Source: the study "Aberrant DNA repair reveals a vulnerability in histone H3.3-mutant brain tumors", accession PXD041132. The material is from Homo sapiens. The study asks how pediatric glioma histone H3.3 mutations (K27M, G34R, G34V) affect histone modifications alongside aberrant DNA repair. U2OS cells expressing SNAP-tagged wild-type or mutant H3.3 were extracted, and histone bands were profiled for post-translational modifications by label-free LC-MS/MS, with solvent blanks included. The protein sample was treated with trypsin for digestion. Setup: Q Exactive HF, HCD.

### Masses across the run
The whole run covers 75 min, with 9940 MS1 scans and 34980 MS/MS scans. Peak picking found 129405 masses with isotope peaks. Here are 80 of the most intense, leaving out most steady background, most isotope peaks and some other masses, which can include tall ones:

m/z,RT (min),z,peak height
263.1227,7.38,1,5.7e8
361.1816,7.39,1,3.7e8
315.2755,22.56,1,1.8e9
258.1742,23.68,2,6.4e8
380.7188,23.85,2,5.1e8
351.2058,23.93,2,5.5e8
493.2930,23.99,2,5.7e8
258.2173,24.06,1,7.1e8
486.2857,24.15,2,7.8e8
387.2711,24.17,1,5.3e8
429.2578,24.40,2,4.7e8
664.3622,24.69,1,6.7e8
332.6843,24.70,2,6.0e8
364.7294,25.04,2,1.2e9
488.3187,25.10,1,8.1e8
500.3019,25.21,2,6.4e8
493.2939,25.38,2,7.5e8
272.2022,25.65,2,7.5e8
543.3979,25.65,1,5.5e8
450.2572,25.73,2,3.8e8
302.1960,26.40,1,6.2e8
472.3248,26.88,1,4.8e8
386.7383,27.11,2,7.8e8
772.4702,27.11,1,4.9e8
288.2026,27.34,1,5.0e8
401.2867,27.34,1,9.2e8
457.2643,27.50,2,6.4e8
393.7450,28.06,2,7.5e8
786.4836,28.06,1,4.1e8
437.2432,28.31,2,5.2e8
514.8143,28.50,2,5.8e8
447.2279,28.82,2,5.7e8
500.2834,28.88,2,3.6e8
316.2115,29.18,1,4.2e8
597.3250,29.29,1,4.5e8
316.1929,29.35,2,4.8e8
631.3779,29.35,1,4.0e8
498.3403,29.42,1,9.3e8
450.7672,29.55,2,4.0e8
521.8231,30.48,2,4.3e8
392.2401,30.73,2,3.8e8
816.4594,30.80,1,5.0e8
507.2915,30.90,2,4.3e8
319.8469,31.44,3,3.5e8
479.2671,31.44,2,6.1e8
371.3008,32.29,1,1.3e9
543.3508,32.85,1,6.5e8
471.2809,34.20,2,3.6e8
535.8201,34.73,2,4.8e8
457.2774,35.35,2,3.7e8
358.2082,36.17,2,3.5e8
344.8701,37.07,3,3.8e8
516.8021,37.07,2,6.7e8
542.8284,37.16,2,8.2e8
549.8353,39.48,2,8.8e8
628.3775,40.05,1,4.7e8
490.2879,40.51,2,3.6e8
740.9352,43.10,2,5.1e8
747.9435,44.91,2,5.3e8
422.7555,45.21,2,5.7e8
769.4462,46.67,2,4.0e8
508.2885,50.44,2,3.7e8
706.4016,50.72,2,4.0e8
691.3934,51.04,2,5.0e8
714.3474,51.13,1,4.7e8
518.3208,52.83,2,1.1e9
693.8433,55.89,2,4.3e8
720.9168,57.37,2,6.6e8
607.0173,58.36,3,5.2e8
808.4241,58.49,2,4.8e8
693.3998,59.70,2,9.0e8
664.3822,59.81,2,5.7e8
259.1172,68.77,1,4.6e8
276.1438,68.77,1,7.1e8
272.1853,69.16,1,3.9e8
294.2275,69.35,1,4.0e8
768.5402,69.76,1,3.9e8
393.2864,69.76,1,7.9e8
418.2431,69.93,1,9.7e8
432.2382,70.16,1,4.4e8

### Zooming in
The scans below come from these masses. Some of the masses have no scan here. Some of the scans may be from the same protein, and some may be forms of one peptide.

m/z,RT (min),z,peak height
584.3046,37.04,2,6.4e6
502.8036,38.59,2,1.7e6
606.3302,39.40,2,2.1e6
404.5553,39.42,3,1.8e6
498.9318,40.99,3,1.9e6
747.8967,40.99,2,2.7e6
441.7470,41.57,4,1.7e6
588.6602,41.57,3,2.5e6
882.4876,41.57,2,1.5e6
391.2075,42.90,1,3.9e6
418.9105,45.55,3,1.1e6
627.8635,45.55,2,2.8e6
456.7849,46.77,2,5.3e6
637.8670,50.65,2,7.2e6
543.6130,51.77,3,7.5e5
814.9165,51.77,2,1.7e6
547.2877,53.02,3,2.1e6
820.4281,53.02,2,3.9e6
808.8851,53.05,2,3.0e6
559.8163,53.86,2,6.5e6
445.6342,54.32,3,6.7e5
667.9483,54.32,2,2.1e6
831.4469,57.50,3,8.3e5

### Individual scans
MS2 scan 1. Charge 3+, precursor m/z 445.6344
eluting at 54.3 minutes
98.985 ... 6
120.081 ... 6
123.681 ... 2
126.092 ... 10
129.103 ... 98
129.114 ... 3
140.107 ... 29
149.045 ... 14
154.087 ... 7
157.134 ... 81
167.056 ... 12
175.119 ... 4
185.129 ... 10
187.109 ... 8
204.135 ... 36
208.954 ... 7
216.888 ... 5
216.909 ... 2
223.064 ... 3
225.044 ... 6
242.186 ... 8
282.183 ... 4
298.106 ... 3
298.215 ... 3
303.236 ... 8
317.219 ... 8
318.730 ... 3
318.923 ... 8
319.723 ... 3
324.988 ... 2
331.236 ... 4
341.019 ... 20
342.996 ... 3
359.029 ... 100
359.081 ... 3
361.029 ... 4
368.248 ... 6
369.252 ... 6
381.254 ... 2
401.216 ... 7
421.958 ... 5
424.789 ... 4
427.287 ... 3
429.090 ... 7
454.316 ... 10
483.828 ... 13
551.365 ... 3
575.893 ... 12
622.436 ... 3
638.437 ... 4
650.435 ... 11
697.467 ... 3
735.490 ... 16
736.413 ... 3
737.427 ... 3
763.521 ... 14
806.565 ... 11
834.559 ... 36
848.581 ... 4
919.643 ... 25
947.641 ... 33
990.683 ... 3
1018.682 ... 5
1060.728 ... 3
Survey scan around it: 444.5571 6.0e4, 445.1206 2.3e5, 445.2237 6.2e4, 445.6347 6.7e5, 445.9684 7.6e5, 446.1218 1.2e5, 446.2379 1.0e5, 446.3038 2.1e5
Peak assignments:
204.135,y2
317.219,y3
697.467,y7
427.287,y8++
483.828,y9++
575.893,y10++
421.958,y11+++
185.129,b2
369.252,b3
638.437,b5
319.723,b5++
735.490,b6
368.248,b6++
848.581,b7
424.789,b7++
1018.682,b9
187.109,y2-NH3
157.134,a2
990.683,a9
282.183,int. PIA
381.254,int. PIAV
454.316,int. K[+56.0262]LR
551.365,int. K[+56.0262]LRP
129.114,immonium R
Putative IDs:
#1 AIK[+56.0262]LRPIAVIKG: 0.90
Protein: RNA-splicing ligase RtcB homolog (RTCB, Q9Y3I0)

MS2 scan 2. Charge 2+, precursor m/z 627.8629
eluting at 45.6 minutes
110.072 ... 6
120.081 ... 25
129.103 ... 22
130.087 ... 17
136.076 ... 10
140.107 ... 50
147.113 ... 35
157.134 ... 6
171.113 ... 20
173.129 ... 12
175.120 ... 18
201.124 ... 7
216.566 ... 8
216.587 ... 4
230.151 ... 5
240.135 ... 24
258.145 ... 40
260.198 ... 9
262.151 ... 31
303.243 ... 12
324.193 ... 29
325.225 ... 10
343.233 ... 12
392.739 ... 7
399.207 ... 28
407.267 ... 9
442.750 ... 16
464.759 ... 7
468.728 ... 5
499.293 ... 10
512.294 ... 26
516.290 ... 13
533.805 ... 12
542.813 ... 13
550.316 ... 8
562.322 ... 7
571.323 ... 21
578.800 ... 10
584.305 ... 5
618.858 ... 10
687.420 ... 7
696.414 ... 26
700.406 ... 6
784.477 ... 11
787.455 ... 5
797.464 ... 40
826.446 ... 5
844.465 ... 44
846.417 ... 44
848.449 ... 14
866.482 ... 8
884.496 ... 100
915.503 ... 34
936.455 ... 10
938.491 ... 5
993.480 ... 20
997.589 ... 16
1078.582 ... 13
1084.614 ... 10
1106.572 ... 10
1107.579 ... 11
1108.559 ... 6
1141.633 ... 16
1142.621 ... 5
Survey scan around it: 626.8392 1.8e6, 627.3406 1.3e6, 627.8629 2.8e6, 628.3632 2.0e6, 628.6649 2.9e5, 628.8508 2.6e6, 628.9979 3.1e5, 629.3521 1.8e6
Peak assignments:
175.120,y1
262.151,y2
399.207,y3
512.294,y4
696.414,y5
797.464,y6
884.496,y7
442.750,y7++
997.589,y8
499.293,y8++
1084.614,y9
542.813,y9++
1141.633,y10
571.323,y10++
171.113,b2
258.145,b3
866.482,y7-H2O
533.805,y9-H2O++
562.322,y10-H2O++
240.135,b3-H2O
230.151,a3
618.858,precursor-H2O++
173.129,int. SL-CO
201.124,int. SL
110.072,immonium H
Putative IDs:
#1 LGSLSTK[+56.0262]LHSR: 0.90
Protein: Perilipin-2 (PLIN2, Q99541)

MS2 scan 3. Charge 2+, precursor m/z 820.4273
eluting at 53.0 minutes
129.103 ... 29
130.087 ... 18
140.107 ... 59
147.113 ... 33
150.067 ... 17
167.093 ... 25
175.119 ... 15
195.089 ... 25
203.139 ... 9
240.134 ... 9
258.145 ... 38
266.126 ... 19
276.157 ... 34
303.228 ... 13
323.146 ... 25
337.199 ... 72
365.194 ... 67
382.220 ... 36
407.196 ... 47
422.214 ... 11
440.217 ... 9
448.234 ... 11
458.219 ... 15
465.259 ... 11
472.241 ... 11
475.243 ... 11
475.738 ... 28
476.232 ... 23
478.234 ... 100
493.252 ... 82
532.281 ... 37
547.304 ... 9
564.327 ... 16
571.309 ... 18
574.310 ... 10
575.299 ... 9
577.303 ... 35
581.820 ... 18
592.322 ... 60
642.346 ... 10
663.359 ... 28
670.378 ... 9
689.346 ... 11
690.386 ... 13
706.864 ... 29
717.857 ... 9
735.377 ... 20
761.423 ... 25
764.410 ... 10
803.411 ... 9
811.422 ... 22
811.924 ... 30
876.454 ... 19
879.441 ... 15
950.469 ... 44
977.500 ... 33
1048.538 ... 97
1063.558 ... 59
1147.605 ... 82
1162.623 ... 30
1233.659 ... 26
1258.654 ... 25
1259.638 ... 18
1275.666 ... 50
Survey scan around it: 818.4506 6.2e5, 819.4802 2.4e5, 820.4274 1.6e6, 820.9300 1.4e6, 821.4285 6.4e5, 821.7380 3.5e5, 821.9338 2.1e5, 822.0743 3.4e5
Peak assignments:
147.113,y1
276.157,y2
407.196,y3
478.234,y4
577.303,y5
690.386,y6
761.423,y7
876.454,y8
977.500,y9
1048.538,y10
1147.605,y11
574.310,y11++
1275.666,y12
706.864,y13++
735.377,y14++
365.194,b4
493.252,b5
592.322,b6
663.359,b7
764.410,b8
879.441,b9
440.217,b9++
950.469,b10
475.738,b10++
1063.558,b11
532.281,b11++
1162.623,b12
581.820,b12++
1233.659,b13
129.103,y1-H2O
130.087,y1-NH3
258.145,y2-H2O
475.243,b5-H2O
575.299,b6-NH3
337.199,a4
465.259,a5
564.327,a6
811.422,precursor-H2O++
811.924,precursor-NH3++
167.093,int. GH-CO
195.089,int. GH
266.126,int. HQ
323.146,int. GHQ
422.214,int. GHQV
Putative IDs:
#1 GLGHQVATDALVAMEK: 0.99
Protein: RNA-splicing ligase RtcB homolog (RTCB, Q9Y3I0)

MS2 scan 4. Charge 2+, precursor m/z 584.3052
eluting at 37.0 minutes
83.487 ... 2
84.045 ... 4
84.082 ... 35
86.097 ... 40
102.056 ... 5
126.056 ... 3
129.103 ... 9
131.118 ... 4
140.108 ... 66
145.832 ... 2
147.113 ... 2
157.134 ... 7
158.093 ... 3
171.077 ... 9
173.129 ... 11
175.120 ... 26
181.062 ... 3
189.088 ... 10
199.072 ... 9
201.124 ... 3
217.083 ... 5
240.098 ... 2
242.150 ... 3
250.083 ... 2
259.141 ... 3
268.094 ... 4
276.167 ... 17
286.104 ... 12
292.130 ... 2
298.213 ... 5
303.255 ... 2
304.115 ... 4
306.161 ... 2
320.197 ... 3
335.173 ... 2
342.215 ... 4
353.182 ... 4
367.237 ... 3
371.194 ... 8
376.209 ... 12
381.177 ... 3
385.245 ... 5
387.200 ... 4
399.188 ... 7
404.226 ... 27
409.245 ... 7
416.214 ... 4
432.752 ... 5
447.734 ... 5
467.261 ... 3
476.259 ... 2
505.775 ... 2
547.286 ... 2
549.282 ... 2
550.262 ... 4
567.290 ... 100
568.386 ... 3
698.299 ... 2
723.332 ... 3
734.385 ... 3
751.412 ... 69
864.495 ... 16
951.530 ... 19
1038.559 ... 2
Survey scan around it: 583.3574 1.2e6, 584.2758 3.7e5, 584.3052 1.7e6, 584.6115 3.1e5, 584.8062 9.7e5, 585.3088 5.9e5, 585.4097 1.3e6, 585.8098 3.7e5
Peak assignments:
175.120,y1
276.167,y2
404.226,y3
567.290,y4
751.412,y5
376.209,y5++
864.495,y6
432.752,y6++
951.530,y7
1038.559,y8
217.083,b2
304.115,b3
158.093,y1-NH3
259.141,y2-NH3
387.200,y3-NH3
549.282,y4-H2O
550.262,y4-NH3
734.385,y5-NH3
467.261,y7-H2O++
199.072,b2-H2O
286.104,b3-H2O
399.188,b4-H2O
102.056,a1
189.088,a2
173.129,int. SL-CO
201.124,int. SL
292.130,int. YQ
298.213,int. LK[+56.0262]
367.237,int. SLK[+56.0262]-H2O
385.245,int. SLK[+56.0262]
84.045,immonium E-H2O
86.097,immonium L/I
Putative IDs:
#1 ESSLK[+56.0262]YQTR: 0.90
Protein: Mitotic checkpoint protein BUB3 (BUB3, O43684)

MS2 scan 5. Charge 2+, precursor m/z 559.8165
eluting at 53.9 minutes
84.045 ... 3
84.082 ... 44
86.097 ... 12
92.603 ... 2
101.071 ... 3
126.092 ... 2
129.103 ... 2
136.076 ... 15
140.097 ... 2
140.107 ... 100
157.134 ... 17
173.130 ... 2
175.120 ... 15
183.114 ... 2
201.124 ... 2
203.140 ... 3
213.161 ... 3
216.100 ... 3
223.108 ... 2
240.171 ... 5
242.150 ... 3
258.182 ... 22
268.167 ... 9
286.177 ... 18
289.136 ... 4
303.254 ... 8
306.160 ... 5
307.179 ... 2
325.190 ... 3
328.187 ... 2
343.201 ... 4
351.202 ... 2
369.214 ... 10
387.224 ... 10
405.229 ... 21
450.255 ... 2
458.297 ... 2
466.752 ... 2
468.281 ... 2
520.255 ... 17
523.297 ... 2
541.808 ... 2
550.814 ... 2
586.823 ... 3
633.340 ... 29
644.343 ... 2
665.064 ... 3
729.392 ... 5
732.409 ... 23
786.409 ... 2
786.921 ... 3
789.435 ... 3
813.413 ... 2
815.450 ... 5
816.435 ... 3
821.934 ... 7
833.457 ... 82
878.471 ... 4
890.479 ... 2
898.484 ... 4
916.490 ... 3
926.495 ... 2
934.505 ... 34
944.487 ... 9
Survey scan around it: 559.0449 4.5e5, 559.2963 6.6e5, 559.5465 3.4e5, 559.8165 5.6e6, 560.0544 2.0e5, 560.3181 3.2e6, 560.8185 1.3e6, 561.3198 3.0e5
Peak assignments:
175.120,y1
306.160,y2
405.229,y3
520.255,y4
633.340,y5
732.409,y6
833.457,y7
934.505,y8
286.177,b2
387.224,b3
289.136,y2-NH3
815.450,y7-H2O
816.435,y7-NH3
916.490,y8-H2O
268.167,b2-H2O
369.214,b3-H2O
468.281,b4-H2O
926.495,b8-H2O
157.134,a1
258.182,a2
550.814,precursor-H2O++
173.130,int. TV-CO
183.114,int. TV-H2O
201.124,int. TV
213.161,int. VL
328.187,int. VLD
86.097,immonium L/I
Putative IDs:
#1 K[+56.0262]TTVLDVMR: 0.90
Protein: Tubulin gamma-2 chain (TUBG2, Q9NRH3) (or a close relative)

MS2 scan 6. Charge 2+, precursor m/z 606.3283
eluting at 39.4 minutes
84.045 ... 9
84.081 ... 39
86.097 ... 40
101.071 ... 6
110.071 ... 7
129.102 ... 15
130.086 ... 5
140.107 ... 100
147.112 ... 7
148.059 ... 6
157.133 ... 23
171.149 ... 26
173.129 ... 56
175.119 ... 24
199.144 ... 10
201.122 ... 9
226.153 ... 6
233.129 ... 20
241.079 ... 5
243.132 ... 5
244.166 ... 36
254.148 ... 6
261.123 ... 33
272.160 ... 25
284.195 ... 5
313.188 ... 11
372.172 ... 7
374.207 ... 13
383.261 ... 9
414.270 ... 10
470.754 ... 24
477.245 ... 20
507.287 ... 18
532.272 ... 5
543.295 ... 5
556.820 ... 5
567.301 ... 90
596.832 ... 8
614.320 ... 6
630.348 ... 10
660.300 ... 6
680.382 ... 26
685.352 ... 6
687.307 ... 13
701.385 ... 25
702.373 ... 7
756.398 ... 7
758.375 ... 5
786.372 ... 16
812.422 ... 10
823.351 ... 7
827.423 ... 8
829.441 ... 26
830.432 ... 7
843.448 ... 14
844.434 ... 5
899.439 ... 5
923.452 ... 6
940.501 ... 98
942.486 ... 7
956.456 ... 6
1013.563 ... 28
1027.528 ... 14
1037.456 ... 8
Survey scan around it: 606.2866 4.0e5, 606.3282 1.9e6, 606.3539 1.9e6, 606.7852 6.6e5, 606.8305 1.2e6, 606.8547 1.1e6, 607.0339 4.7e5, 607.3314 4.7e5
Peak assignments:
175.119,y1
567.301,y5
680.382,y6
843.448,y7
940.501,y8
470.754,y8++
1027.528,y9
272.160,b2
532.272,b4
829.441,b7
254.148,b2-H2O
812.422,b7-NH3
157.133,a1
244.166,a2
233.129,int. PY-CO
261.123,int. PY
374.207,int. PYL
86.097,immonium L/I
110.071,immonium H
Putative IDs:
#1 K[+56.0262]SPYLPSAHR: 0.90
Protein: Tubulin gamma-2 chain (TUBG2, Q9NRH3) (or a close relative)

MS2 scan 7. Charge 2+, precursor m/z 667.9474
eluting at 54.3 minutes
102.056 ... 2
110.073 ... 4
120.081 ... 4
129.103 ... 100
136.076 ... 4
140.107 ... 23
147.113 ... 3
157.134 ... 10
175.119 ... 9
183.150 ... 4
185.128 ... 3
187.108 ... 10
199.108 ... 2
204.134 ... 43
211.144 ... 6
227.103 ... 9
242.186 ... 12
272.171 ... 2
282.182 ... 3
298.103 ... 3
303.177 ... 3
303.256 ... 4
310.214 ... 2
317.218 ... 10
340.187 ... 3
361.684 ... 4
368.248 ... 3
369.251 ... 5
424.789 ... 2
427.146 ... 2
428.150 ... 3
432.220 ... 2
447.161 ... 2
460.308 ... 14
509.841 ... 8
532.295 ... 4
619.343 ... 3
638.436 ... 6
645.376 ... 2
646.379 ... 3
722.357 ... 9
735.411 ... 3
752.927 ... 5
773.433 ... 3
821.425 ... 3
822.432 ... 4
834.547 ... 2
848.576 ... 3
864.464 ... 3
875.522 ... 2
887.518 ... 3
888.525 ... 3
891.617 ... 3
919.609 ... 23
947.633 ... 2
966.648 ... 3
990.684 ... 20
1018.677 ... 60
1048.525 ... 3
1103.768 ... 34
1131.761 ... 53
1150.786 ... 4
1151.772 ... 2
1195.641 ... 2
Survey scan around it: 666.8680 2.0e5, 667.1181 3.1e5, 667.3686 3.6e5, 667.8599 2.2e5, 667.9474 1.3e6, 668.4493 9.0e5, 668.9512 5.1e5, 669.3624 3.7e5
Same neutral mass as scan 1, at another charge and at about the same time. Shared peaks include that scan's b3, b5, b6++, b7, b7++, b9, y2 and y3.
Peak assignments:
204.134,y2
317.218,y3
966.648,y9
185.128,b2
369.251,b3
638.436,b5
368.248,b6++
848.576,b7
424.789,b7++
919.609,b8
460.308,b8++
1018.677,b9
509.841,b9++
1131.761,b10
187.108,y2-NH3
157.134,a2
891.617,a8
990.684,a9
1103.768,a10
183.150,int. PI-CO
211.144,int. PI
242.186,int. IK
282.182,int. PIA
Putative IDs:
#1 AIK[+56.0262]LRPIAVIKG: 0.90
Protein: RNA-splicing ligase RtcB homolog (RTCB, Q9Y3I0)

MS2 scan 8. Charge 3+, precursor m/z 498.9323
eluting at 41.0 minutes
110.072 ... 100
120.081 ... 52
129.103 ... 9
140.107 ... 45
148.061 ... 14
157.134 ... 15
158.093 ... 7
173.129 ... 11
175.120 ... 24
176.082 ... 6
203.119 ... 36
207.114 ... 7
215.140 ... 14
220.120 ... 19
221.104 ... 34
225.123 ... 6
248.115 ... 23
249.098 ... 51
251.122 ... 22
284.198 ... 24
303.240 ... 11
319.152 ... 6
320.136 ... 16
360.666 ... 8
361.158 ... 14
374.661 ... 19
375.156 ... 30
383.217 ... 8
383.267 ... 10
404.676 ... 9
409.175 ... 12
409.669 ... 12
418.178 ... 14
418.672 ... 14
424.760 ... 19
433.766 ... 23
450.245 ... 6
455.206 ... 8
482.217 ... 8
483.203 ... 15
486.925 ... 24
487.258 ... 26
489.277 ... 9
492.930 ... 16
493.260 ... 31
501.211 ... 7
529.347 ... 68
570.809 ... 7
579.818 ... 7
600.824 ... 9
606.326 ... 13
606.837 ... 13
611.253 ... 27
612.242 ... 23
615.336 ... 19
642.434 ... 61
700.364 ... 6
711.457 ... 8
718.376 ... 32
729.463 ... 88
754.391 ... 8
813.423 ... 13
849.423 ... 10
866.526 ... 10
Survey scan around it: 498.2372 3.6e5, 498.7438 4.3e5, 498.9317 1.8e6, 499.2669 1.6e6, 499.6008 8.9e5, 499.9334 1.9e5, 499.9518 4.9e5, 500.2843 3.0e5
Peak assignments:
175.120,y1
529.347,y4
642.434,y5
729.463,y6
866.526,y7
433.766,y7++
579.818,y9++
615.336,y10++
158.093,y1-NH3
711.457,y6-H2O
424.760,y7-H2O++
489.277,y8-H2O++
570.809,y9-H2O++
606.326,y10-H2O++
248.115,b2-H2O
249.098,b2-NH3
319.152,b3-H2O
320.136,b3-NH3
482.217,b4-H2O
483.203,b4-NH3
611.253,b5-H2O
612.242,b5-NH3
374.661,b6-H2O++
375.156,b6-NH3++
418.178,b7-H2O++
418.672,b7-NH3++
492.930,precursor-H2O+++
493.260,precursor-NH3+++
501.211,int. HAYE
110.072,immonium H
Putative IDs:
#1 QHAYEHSLGK[+56.0262]LR: 0.85
Protein: Perilipin-3 (PLIN3, O60664)

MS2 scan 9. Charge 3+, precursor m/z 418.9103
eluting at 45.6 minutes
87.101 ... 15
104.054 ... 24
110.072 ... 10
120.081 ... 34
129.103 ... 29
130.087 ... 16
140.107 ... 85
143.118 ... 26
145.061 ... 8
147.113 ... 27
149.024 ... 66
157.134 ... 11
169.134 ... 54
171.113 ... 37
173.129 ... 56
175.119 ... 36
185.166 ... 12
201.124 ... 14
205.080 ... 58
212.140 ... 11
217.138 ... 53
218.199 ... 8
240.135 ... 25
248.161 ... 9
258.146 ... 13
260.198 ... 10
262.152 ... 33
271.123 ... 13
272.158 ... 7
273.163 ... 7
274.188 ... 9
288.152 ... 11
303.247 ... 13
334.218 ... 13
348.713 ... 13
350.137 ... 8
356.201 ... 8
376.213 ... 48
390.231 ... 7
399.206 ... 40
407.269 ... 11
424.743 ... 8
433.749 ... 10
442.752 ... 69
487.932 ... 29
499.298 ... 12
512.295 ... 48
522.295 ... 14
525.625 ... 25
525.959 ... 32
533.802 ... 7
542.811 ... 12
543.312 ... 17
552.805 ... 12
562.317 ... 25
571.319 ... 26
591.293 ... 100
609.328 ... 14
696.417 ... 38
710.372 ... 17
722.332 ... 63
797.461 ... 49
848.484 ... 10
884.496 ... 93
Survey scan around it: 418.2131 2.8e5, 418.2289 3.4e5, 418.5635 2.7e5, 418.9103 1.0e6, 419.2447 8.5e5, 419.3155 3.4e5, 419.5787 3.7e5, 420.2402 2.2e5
Same neutral mass as scan 2, at another charge and at about the same time. Shared peaks include scan 2's y4, y5, y6, y7, y7++, y8++, y9++ and y10++.
Peak assignments:
175.119,y1
262.152,y2
399.206,y3
512.295,y4
696.417,y5
348.713,y5++
797.461,y6
884.496,y7
442.752,y7++
499.298,y8++
542.811,y9++
571.319,y10++
171.113,b2
258.146,b3
390.231,y6-H2O++
433.749,y7-H2O++
533.802,y9-H2O++
562.317,y10-H2O++
240.135,b3-H2O
143.118,a2
110.072,immonium H
Putative IDs:
#1 LGSLSTK[+56.0262]LHSR: 0.90
Protein: Perilipin-2 (PLIN2, Q99541)

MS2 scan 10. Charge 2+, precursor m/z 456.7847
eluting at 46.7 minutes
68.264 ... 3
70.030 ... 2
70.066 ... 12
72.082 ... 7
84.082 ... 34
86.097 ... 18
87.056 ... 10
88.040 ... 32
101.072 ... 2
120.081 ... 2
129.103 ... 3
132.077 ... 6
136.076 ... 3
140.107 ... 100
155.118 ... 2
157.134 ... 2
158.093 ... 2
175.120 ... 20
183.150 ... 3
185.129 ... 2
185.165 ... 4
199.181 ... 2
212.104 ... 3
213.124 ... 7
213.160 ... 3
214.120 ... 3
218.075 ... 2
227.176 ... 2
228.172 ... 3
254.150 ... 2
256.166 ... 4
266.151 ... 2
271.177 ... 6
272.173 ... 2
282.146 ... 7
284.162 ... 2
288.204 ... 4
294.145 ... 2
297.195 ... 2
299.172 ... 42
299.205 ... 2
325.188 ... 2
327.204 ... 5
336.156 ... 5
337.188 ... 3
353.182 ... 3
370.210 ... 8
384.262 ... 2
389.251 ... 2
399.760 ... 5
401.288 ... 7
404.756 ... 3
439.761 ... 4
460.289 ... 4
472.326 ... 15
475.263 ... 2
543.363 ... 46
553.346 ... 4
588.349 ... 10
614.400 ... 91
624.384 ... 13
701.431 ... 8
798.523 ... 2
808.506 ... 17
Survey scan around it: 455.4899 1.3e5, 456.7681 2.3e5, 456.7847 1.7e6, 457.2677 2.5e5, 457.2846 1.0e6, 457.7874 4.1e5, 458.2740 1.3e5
Peak assignments:
175.120,y1
288.204,y2
401.288,y3
472.326,y4
543.363,y5
614.400,y6
798.523,y7
299.172,b2
370.210,b3
158.093,y1-NH3
384.262,y3-NH3
282.146,b2-NH3
353.182,b3-NH3
87.056,a1
271.177,a2
157.134,int. AL-CO
185.129,int. AL
199.181,int. LL-CO
214.120,int. AAA
227.176,int. LL
228.172,int. K[+56.0262]A-CO
256.166,int. K[+56.0262]A
327.204,int. K[+56.0262]AA
86.097,immonium L/I
Putative IDs:
#1 NK[+56.0262]AAALLR: 0.90
Protein: Uracil-DNA glycosylase (UNG, P13051)

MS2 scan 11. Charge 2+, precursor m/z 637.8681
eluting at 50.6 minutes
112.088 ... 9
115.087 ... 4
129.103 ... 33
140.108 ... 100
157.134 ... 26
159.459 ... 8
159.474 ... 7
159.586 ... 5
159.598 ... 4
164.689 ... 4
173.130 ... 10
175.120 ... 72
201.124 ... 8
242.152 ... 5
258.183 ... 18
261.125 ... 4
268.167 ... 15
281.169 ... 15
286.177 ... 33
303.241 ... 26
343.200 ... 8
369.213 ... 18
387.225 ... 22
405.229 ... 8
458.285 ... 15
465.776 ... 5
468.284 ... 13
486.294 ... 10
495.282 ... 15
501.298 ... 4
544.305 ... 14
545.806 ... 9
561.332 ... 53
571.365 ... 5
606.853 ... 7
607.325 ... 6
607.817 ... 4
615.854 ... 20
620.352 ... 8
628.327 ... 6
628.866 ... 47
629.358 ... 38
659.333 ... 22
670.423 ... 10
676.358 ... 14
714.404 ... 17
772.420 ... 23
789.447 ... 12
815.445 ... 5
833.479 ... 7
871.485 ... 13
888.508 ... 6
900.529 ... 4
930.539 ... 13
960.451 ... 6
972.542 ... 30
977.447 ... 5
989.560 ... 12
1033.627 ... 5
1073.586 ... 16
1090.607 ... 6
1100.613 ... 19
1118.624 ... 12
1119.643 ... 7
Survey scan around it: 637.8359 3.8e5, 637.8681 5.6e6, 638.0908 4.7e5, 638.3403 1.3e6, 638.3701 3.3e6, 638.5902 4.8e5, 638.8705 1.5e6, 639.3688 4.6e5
Peak assignments:
175.120,y1
561.332,y4
676.358,y5
789.447,y6
888.508,y7
989.560,y8
495.282,y8++
1090.607,y9
545.806,y9++
286.177,b2
387.225,b3
486.294,b4
714.404,b6
1100.613,b9
544.305,y4-NH3
659.333,y5-NH3
772.420,y6-NH3
871.485,y7-NH3
972.542,y8-NH3
1073.586,y9-NH3
268.167,b2-H2O
369.213,b3-H2O
468.284,b4-H2O
157.134,a1
258.183,a2
628.866,precursor-H2O++
629.358,precursor-NH3++
173.130,int. TV-CO
201.124,int. TV
112.088,immonium R-NH3
Putative IDs:
#1 [+56.0262]-KTTVLDVMRR: 0.45
#2 K[+56.0262]TTVLDVMRR: 0.45
Protein: Tubulin gamma-2 chain (TUBG2, Q9NRH3) (or a close relative)

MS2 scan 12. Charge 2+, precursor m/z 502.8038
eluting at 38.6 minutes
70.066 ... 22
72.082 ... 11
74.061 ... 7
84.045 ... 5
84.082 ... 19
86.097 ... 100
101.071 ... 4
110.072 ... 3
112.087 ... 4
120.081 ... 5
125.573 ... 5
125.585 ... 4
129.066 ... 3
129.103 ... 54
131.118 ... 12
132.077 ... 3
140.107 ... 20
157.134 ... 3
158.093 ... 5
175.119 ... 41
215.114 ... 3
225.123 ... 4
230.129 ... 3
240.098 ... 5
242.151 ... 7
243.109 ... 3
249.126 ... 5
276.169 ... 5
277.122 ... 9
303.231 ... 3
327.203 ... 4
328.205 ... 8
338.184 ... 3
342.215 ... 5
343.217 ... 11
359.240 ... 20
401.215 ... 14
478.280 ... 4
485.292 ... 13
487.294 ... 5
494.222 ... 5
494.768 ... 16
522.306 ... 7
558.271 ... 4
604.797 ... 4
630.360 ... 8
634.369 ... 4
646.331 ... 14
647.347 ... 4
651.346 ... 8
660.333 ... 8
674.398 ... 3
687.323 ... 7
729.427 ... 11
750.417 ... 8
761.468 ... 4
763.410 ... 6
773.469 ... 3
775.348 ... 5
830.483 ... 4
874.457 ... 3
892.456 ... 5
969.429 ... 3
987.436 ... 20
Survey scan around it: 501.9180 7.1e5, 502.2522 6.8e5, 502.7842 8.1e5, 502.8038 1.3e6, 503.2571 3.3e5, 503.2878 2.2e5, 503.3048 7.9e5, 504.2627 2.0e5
Peak assignments:
175.119,y1
478.280,y4
761.468,y6
674.398,b5
773.469,b6
830.483,b7
158.093,y1-NH3
215.114,y2-NH3
72.082,immonium V
112.087,immonium R-NH3
120.081,immonium F
Putative IDs:
#1 SRK[+56.0262]VFVGR: 0.40
Protein: TAR DNA-binding protein 43 (TARDBP, Q13148), if the peptide is right

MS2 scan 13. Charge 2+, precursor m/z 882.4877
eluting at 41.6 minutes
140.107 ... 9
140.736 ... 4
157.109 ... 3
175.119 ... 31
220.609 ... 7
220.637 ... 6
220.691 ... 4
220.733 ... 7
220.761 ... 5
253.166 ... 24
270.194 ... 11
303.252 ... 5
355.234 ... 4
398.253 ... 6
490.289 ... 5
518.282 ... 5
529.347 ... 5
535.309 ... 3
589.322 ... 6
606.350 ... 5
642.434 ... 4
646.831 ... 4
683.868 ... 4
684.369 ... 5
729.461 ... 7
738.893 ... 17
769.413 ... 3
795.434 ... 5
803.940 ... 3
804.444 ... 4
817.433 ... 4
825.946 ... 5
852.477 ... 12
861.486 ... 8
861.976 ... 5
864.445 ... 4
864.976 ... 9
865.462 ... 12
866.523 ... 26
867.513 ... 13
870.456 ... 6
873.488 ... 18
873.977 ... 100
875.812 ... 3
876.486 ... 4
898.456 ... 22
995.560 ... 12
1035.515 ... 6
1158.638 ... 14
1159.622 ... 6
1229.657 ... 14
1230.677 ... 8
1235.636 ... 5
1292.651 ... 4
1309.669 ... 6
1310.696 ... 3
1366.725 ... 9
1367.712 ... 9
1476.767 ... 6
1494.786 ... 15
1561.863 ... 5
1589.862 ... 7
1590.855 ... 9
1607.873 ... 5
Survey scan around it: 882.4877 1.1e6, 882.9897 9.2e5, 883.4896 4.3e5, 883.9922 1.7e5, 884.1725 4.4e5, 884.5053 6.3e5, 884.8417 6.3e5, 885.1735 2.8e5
Against scan 8, this peptide measures about 269.19 Da heavier. The peaks in common include scan 8's y1, y4, y5, y6 and y7.
Peak assignments:
175.119,y1
529.347,y4
642.434,y5
729.461,y6
866.523,y7
995.560,y8
1158.638,y9
1229.657,y10
1366.725,y11
683.868,y11++
1494.786,y12
825.946,y13++
270.194,b2
398.253,b3
535.309,b4
606.350,b5
769.413,b6
898.456,b7
1035.515,b8
1235.636,b10
1292.651,b11
646.831,b11++
1476.767,b12
738.893,b12++
1589.862,b13
795.434,b13++
157.109,y1-H2O
817.433,y13-NH3++
253.166,b2-NH3
518.282,b4-NH3
589.322,b5-NH3
870.456,a7
1561.863,a13
873.488,precursor-H2O++
873.977,precursor-NH3++
355.234,int. LGK[+56.0262]
684.369,y11++ isotope
1590.855,b13 isotope
Putative IDs:
#1 LRQHAYEHSLGK[+56.0262]LR: 0.90
Protein: Perilipin-3 (PLIN3, O60664)

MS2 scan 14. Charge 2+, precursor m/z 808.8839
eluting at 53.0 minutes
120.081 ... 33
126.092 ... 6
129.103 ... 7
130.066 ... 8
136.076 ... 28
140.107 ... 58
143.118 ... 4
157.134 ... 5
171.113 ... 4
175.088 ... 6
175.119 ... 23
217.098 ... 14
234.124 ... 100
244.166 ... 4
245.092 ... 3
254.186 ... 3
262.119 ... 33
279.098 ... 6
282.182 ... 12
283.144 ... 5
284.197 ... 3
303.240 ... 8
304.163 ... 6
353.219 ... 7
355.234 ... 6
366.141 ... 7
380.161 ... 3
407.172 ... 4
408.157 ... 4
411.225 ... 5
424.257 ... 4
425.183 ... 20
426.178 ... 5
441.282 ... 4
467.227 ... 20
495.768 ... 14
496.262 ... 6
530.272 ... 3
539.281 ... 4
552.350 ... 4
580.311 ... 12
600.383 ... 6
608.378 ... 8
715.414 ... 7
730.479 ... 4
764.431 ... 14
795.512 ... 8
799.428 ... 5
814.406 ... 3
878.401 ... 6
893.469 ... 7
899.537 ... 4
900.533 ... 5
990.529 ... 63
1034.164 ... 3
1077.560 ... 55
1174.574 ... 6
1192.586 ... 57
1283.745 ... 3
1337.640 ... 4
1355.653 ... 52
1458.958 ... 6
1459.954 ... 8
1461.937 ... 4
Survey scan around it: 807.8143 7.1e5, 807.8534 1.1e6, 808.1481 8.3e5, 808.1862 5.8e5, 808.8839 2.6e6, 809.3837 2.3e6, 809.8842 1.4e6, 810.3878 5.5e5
Peak assignments:
175.119,y1
304.163,y2
467.227,y3
580.311,y4
764.431,y5
893.469,y6
990.529,y7
495.768,y7++
1077.560,y8
539.281,y8++
1192.586,y9
1355.653,y10
262.119,b2
425.183,b3
1174.574,y9-H2O
1337.640,y10-H2O
245.092,b2-NH3
407.172,b3-H2O
408.157,b3-NH3
234.124,a2
279.098,int. YD
411.225,int. PEK[+56.0262]
120.081,immonium F
136.076,immonium Y
Putative IDs:
#1 NFYDSPEK[+56.0262]IYER: 0.90
Protein: NADH dehydrogenase [ubiquinone] 1 beta subcomplex subunit 5, mitochondrial (NDUFB5, O43674)

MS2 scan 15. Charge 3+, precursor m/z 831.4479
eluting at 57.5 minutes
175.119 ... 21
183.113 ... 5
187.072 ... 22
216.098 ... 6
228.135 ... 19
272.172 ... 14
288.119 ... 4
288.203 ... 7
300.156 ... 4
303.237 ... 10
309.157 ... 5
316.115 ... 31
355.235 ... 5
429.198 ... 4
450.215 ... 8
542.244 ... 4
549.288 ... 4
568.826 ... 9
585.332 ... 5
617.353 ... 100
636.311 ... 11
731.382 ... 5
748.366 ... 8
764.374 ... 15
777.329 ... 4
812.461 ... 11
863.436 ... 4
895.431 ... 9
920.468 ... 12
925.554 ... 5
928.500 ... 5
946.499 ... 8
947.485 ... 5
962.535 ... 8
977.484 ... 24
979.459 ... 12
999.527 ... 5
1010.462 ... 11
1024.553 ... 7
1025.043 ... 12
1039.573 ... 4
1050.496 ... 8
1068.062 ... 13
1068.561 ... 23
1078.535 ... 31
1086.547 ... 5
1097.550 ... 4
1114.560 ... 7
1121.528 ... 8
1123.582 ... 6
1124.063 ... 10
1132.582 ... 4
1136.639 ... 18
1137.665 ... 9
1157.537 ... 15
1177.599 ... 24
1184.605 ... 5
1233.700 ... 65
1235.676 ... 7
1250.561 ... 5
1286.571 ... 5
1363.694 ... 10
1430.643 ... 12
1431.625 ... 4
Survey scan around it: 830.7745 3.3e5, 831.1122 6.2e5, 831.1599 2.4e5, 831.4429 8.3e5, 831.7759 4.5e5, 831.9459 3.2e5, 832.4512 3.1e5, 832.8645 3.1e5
Peak assignments:
175.119,y1
450.215,y4
549.288,y5
636.311,y6
764.374,y7
863.436,y8
920.468,y9
977.484,y10
1078.535,y11
1177.599,y12
1363.694,y14
946.499,y18++
1024.553,y20++
1068.062,y21++
228.135,b3
1123.582,y22-NH3++
216.098,int. TGG
1068.561,y21++ isotope
Putative IDs:
#1 GAVQSGVDK[+56.0262]TKSVVTGGVQSVMGSR isolated at M+2: 0.25
#2 GAVQSGVDKTK[+56.0262]SVVTGGVQSVMGSR isolated at M+2: 0.15
Protein: Perilipin-3 (PLIN3, O60664), if the peptide is right

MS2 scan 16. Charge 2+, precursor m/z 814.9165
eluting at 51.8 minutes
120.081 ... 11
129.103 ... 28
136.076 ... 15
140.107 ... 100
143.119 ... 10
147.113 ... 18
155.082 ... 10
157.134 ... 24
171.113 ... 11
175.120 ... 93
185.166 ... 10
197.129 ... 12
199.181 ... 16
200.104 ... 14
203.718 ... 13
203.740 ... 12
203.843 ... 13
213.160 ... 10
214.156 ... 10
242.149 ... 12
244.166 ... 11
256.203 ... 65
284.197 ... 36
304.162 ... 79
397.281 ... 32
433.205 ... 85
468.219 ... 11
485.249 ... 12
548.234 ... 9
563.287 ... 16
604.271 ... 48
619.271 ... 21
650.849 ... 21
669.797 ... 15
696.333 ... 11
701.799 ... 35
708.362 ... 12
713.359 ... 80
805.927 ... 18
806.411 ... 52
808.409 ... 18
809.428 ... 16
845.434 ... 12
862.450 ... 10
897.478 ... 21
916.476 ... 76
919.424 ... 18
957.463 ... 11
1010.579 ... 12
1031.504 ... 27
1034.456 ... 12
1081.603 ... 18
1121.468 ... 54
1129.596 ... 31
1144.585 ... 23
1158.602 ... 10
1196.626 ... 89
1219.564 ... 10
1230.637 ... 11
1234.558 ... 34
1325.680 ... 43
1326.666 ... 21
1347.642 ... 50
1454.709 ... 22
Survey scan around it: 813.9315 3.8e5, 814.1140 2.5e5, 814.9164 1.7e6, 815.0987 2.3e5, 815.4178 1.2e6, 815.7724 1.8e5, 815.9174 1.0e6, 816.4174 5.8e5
Peak assignments:
175.120,y1
304.162,y2
433.205,y3
548.234,y4
619.271,y5
845.434,y7
916.476,y8
1031.504,y9
1144.585,y10
650.849,y11++
200.104,b3
485.249,b5
713.359,b7
897.478,b9
1081.603,b11
1196.626,b12
1325.680,b13
1454.709,b14
468.219,b5-NH3
696.333,b7-NH3
806.411,precursor-NH3++
Putative IDs:
#1 AGAERLDALLADEER: 0.99
Protein: Tumor necrosis factor receptor type 1-associated DEATH domain protein (TRADD, Q15628)

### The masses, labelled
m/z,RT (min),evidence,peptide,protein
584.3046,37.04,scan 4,ESSLK[+56.0262]YQTR,BUB3
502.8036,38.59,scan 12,SRK[+56.0262]VFVGR (only a guess),"TARDBP, if the peptide is right"
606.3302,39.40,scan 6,K[+56.0262]SPYLPSAHR,TUBG2 (or a close relative)
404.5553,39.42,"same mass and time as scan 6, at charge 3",K[+56.0262]SPYLPSAHR,TUBG2 (or a close relative)
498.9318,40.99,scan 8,QHAYEHSLGK[+56.0262]LR,PLIN3
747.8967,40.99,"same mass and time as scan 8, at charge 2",QHAYEHSLGK[+56.0262]LR,PLIN3
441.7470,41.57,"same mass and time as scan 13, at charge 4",LRQHAYEHSLGK[+56.0262]LR,PLIN3
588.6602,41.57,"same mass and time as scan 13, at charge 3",LRQHAYEHSLGK[+56.0262]LR,PLIN3
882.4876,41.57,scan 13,LRQHAYEHSLGK[+56.0262]LR,PLIN3
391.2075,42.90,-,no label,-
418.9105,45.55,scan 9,LGSLSTK[+56.0262]LHSR,PLIN2
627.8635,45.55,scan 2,LGSLSTK[+56.0262]LHSR,PLIN2
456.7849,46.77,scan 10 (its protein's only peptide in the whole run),NK[+56.0262]AAALLR,UNG (rests on one peptide)
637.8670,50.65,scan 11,[+56.0262]-KTTVLDVMRR (site uncertain),TUBG2 (or a close relative)
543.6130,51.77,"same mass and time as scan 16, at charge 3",AGAERLDALLADEER,TRADD
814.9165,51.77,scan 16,AGAERLDALLADEER,TRADD
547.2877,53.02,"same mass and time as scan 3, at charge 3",GLGHQVATDALVAMEK,RTCB
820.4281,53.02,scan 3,GLGHQVATDALVAMEK,RTCB
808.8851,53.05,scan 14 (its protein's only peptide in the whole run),NFYDSPEK[+56.0262]IYER,NDUFB5 (rests on one peptide)
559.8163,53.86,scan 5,K[+56.0262]TTVLDVMR,TUBG2 (or a close relative)
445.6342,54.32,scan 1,AIK[+56.0262]LRPIAVIKG,RTCB
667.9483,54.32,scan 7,AIK[+56.0262]LRPIAVIKG,RTCB
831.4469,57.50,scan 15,GAVQSGVDK[+56.0262]TKSVVTGGVQSVMGSR isolated at M+2 (only a guess),"PLIN3, if the peptide is right"

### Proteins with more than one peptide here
- Scans 1, 3 and 7: 2 peptides of RNA-splicing ligase RtcB homolog (RTCB, Q9Y3I0). These scans cover residues 264-279 and 494-505 of its 505 residues.
- Scans 5, 6 and 11: 3 peptides of Tubulin gamma-2 chain (TUBG2, Q9NRH3). These scans cover residues 287-296 and 363-372 of its 451 residues. Each could also come from a close relative.
- Scans 8 and 13: 2 peptides of Perilipin-3 (PLIN3, O60664). These scans cover residues 246-259 of its 434 residues. Scan 15 may belong here too.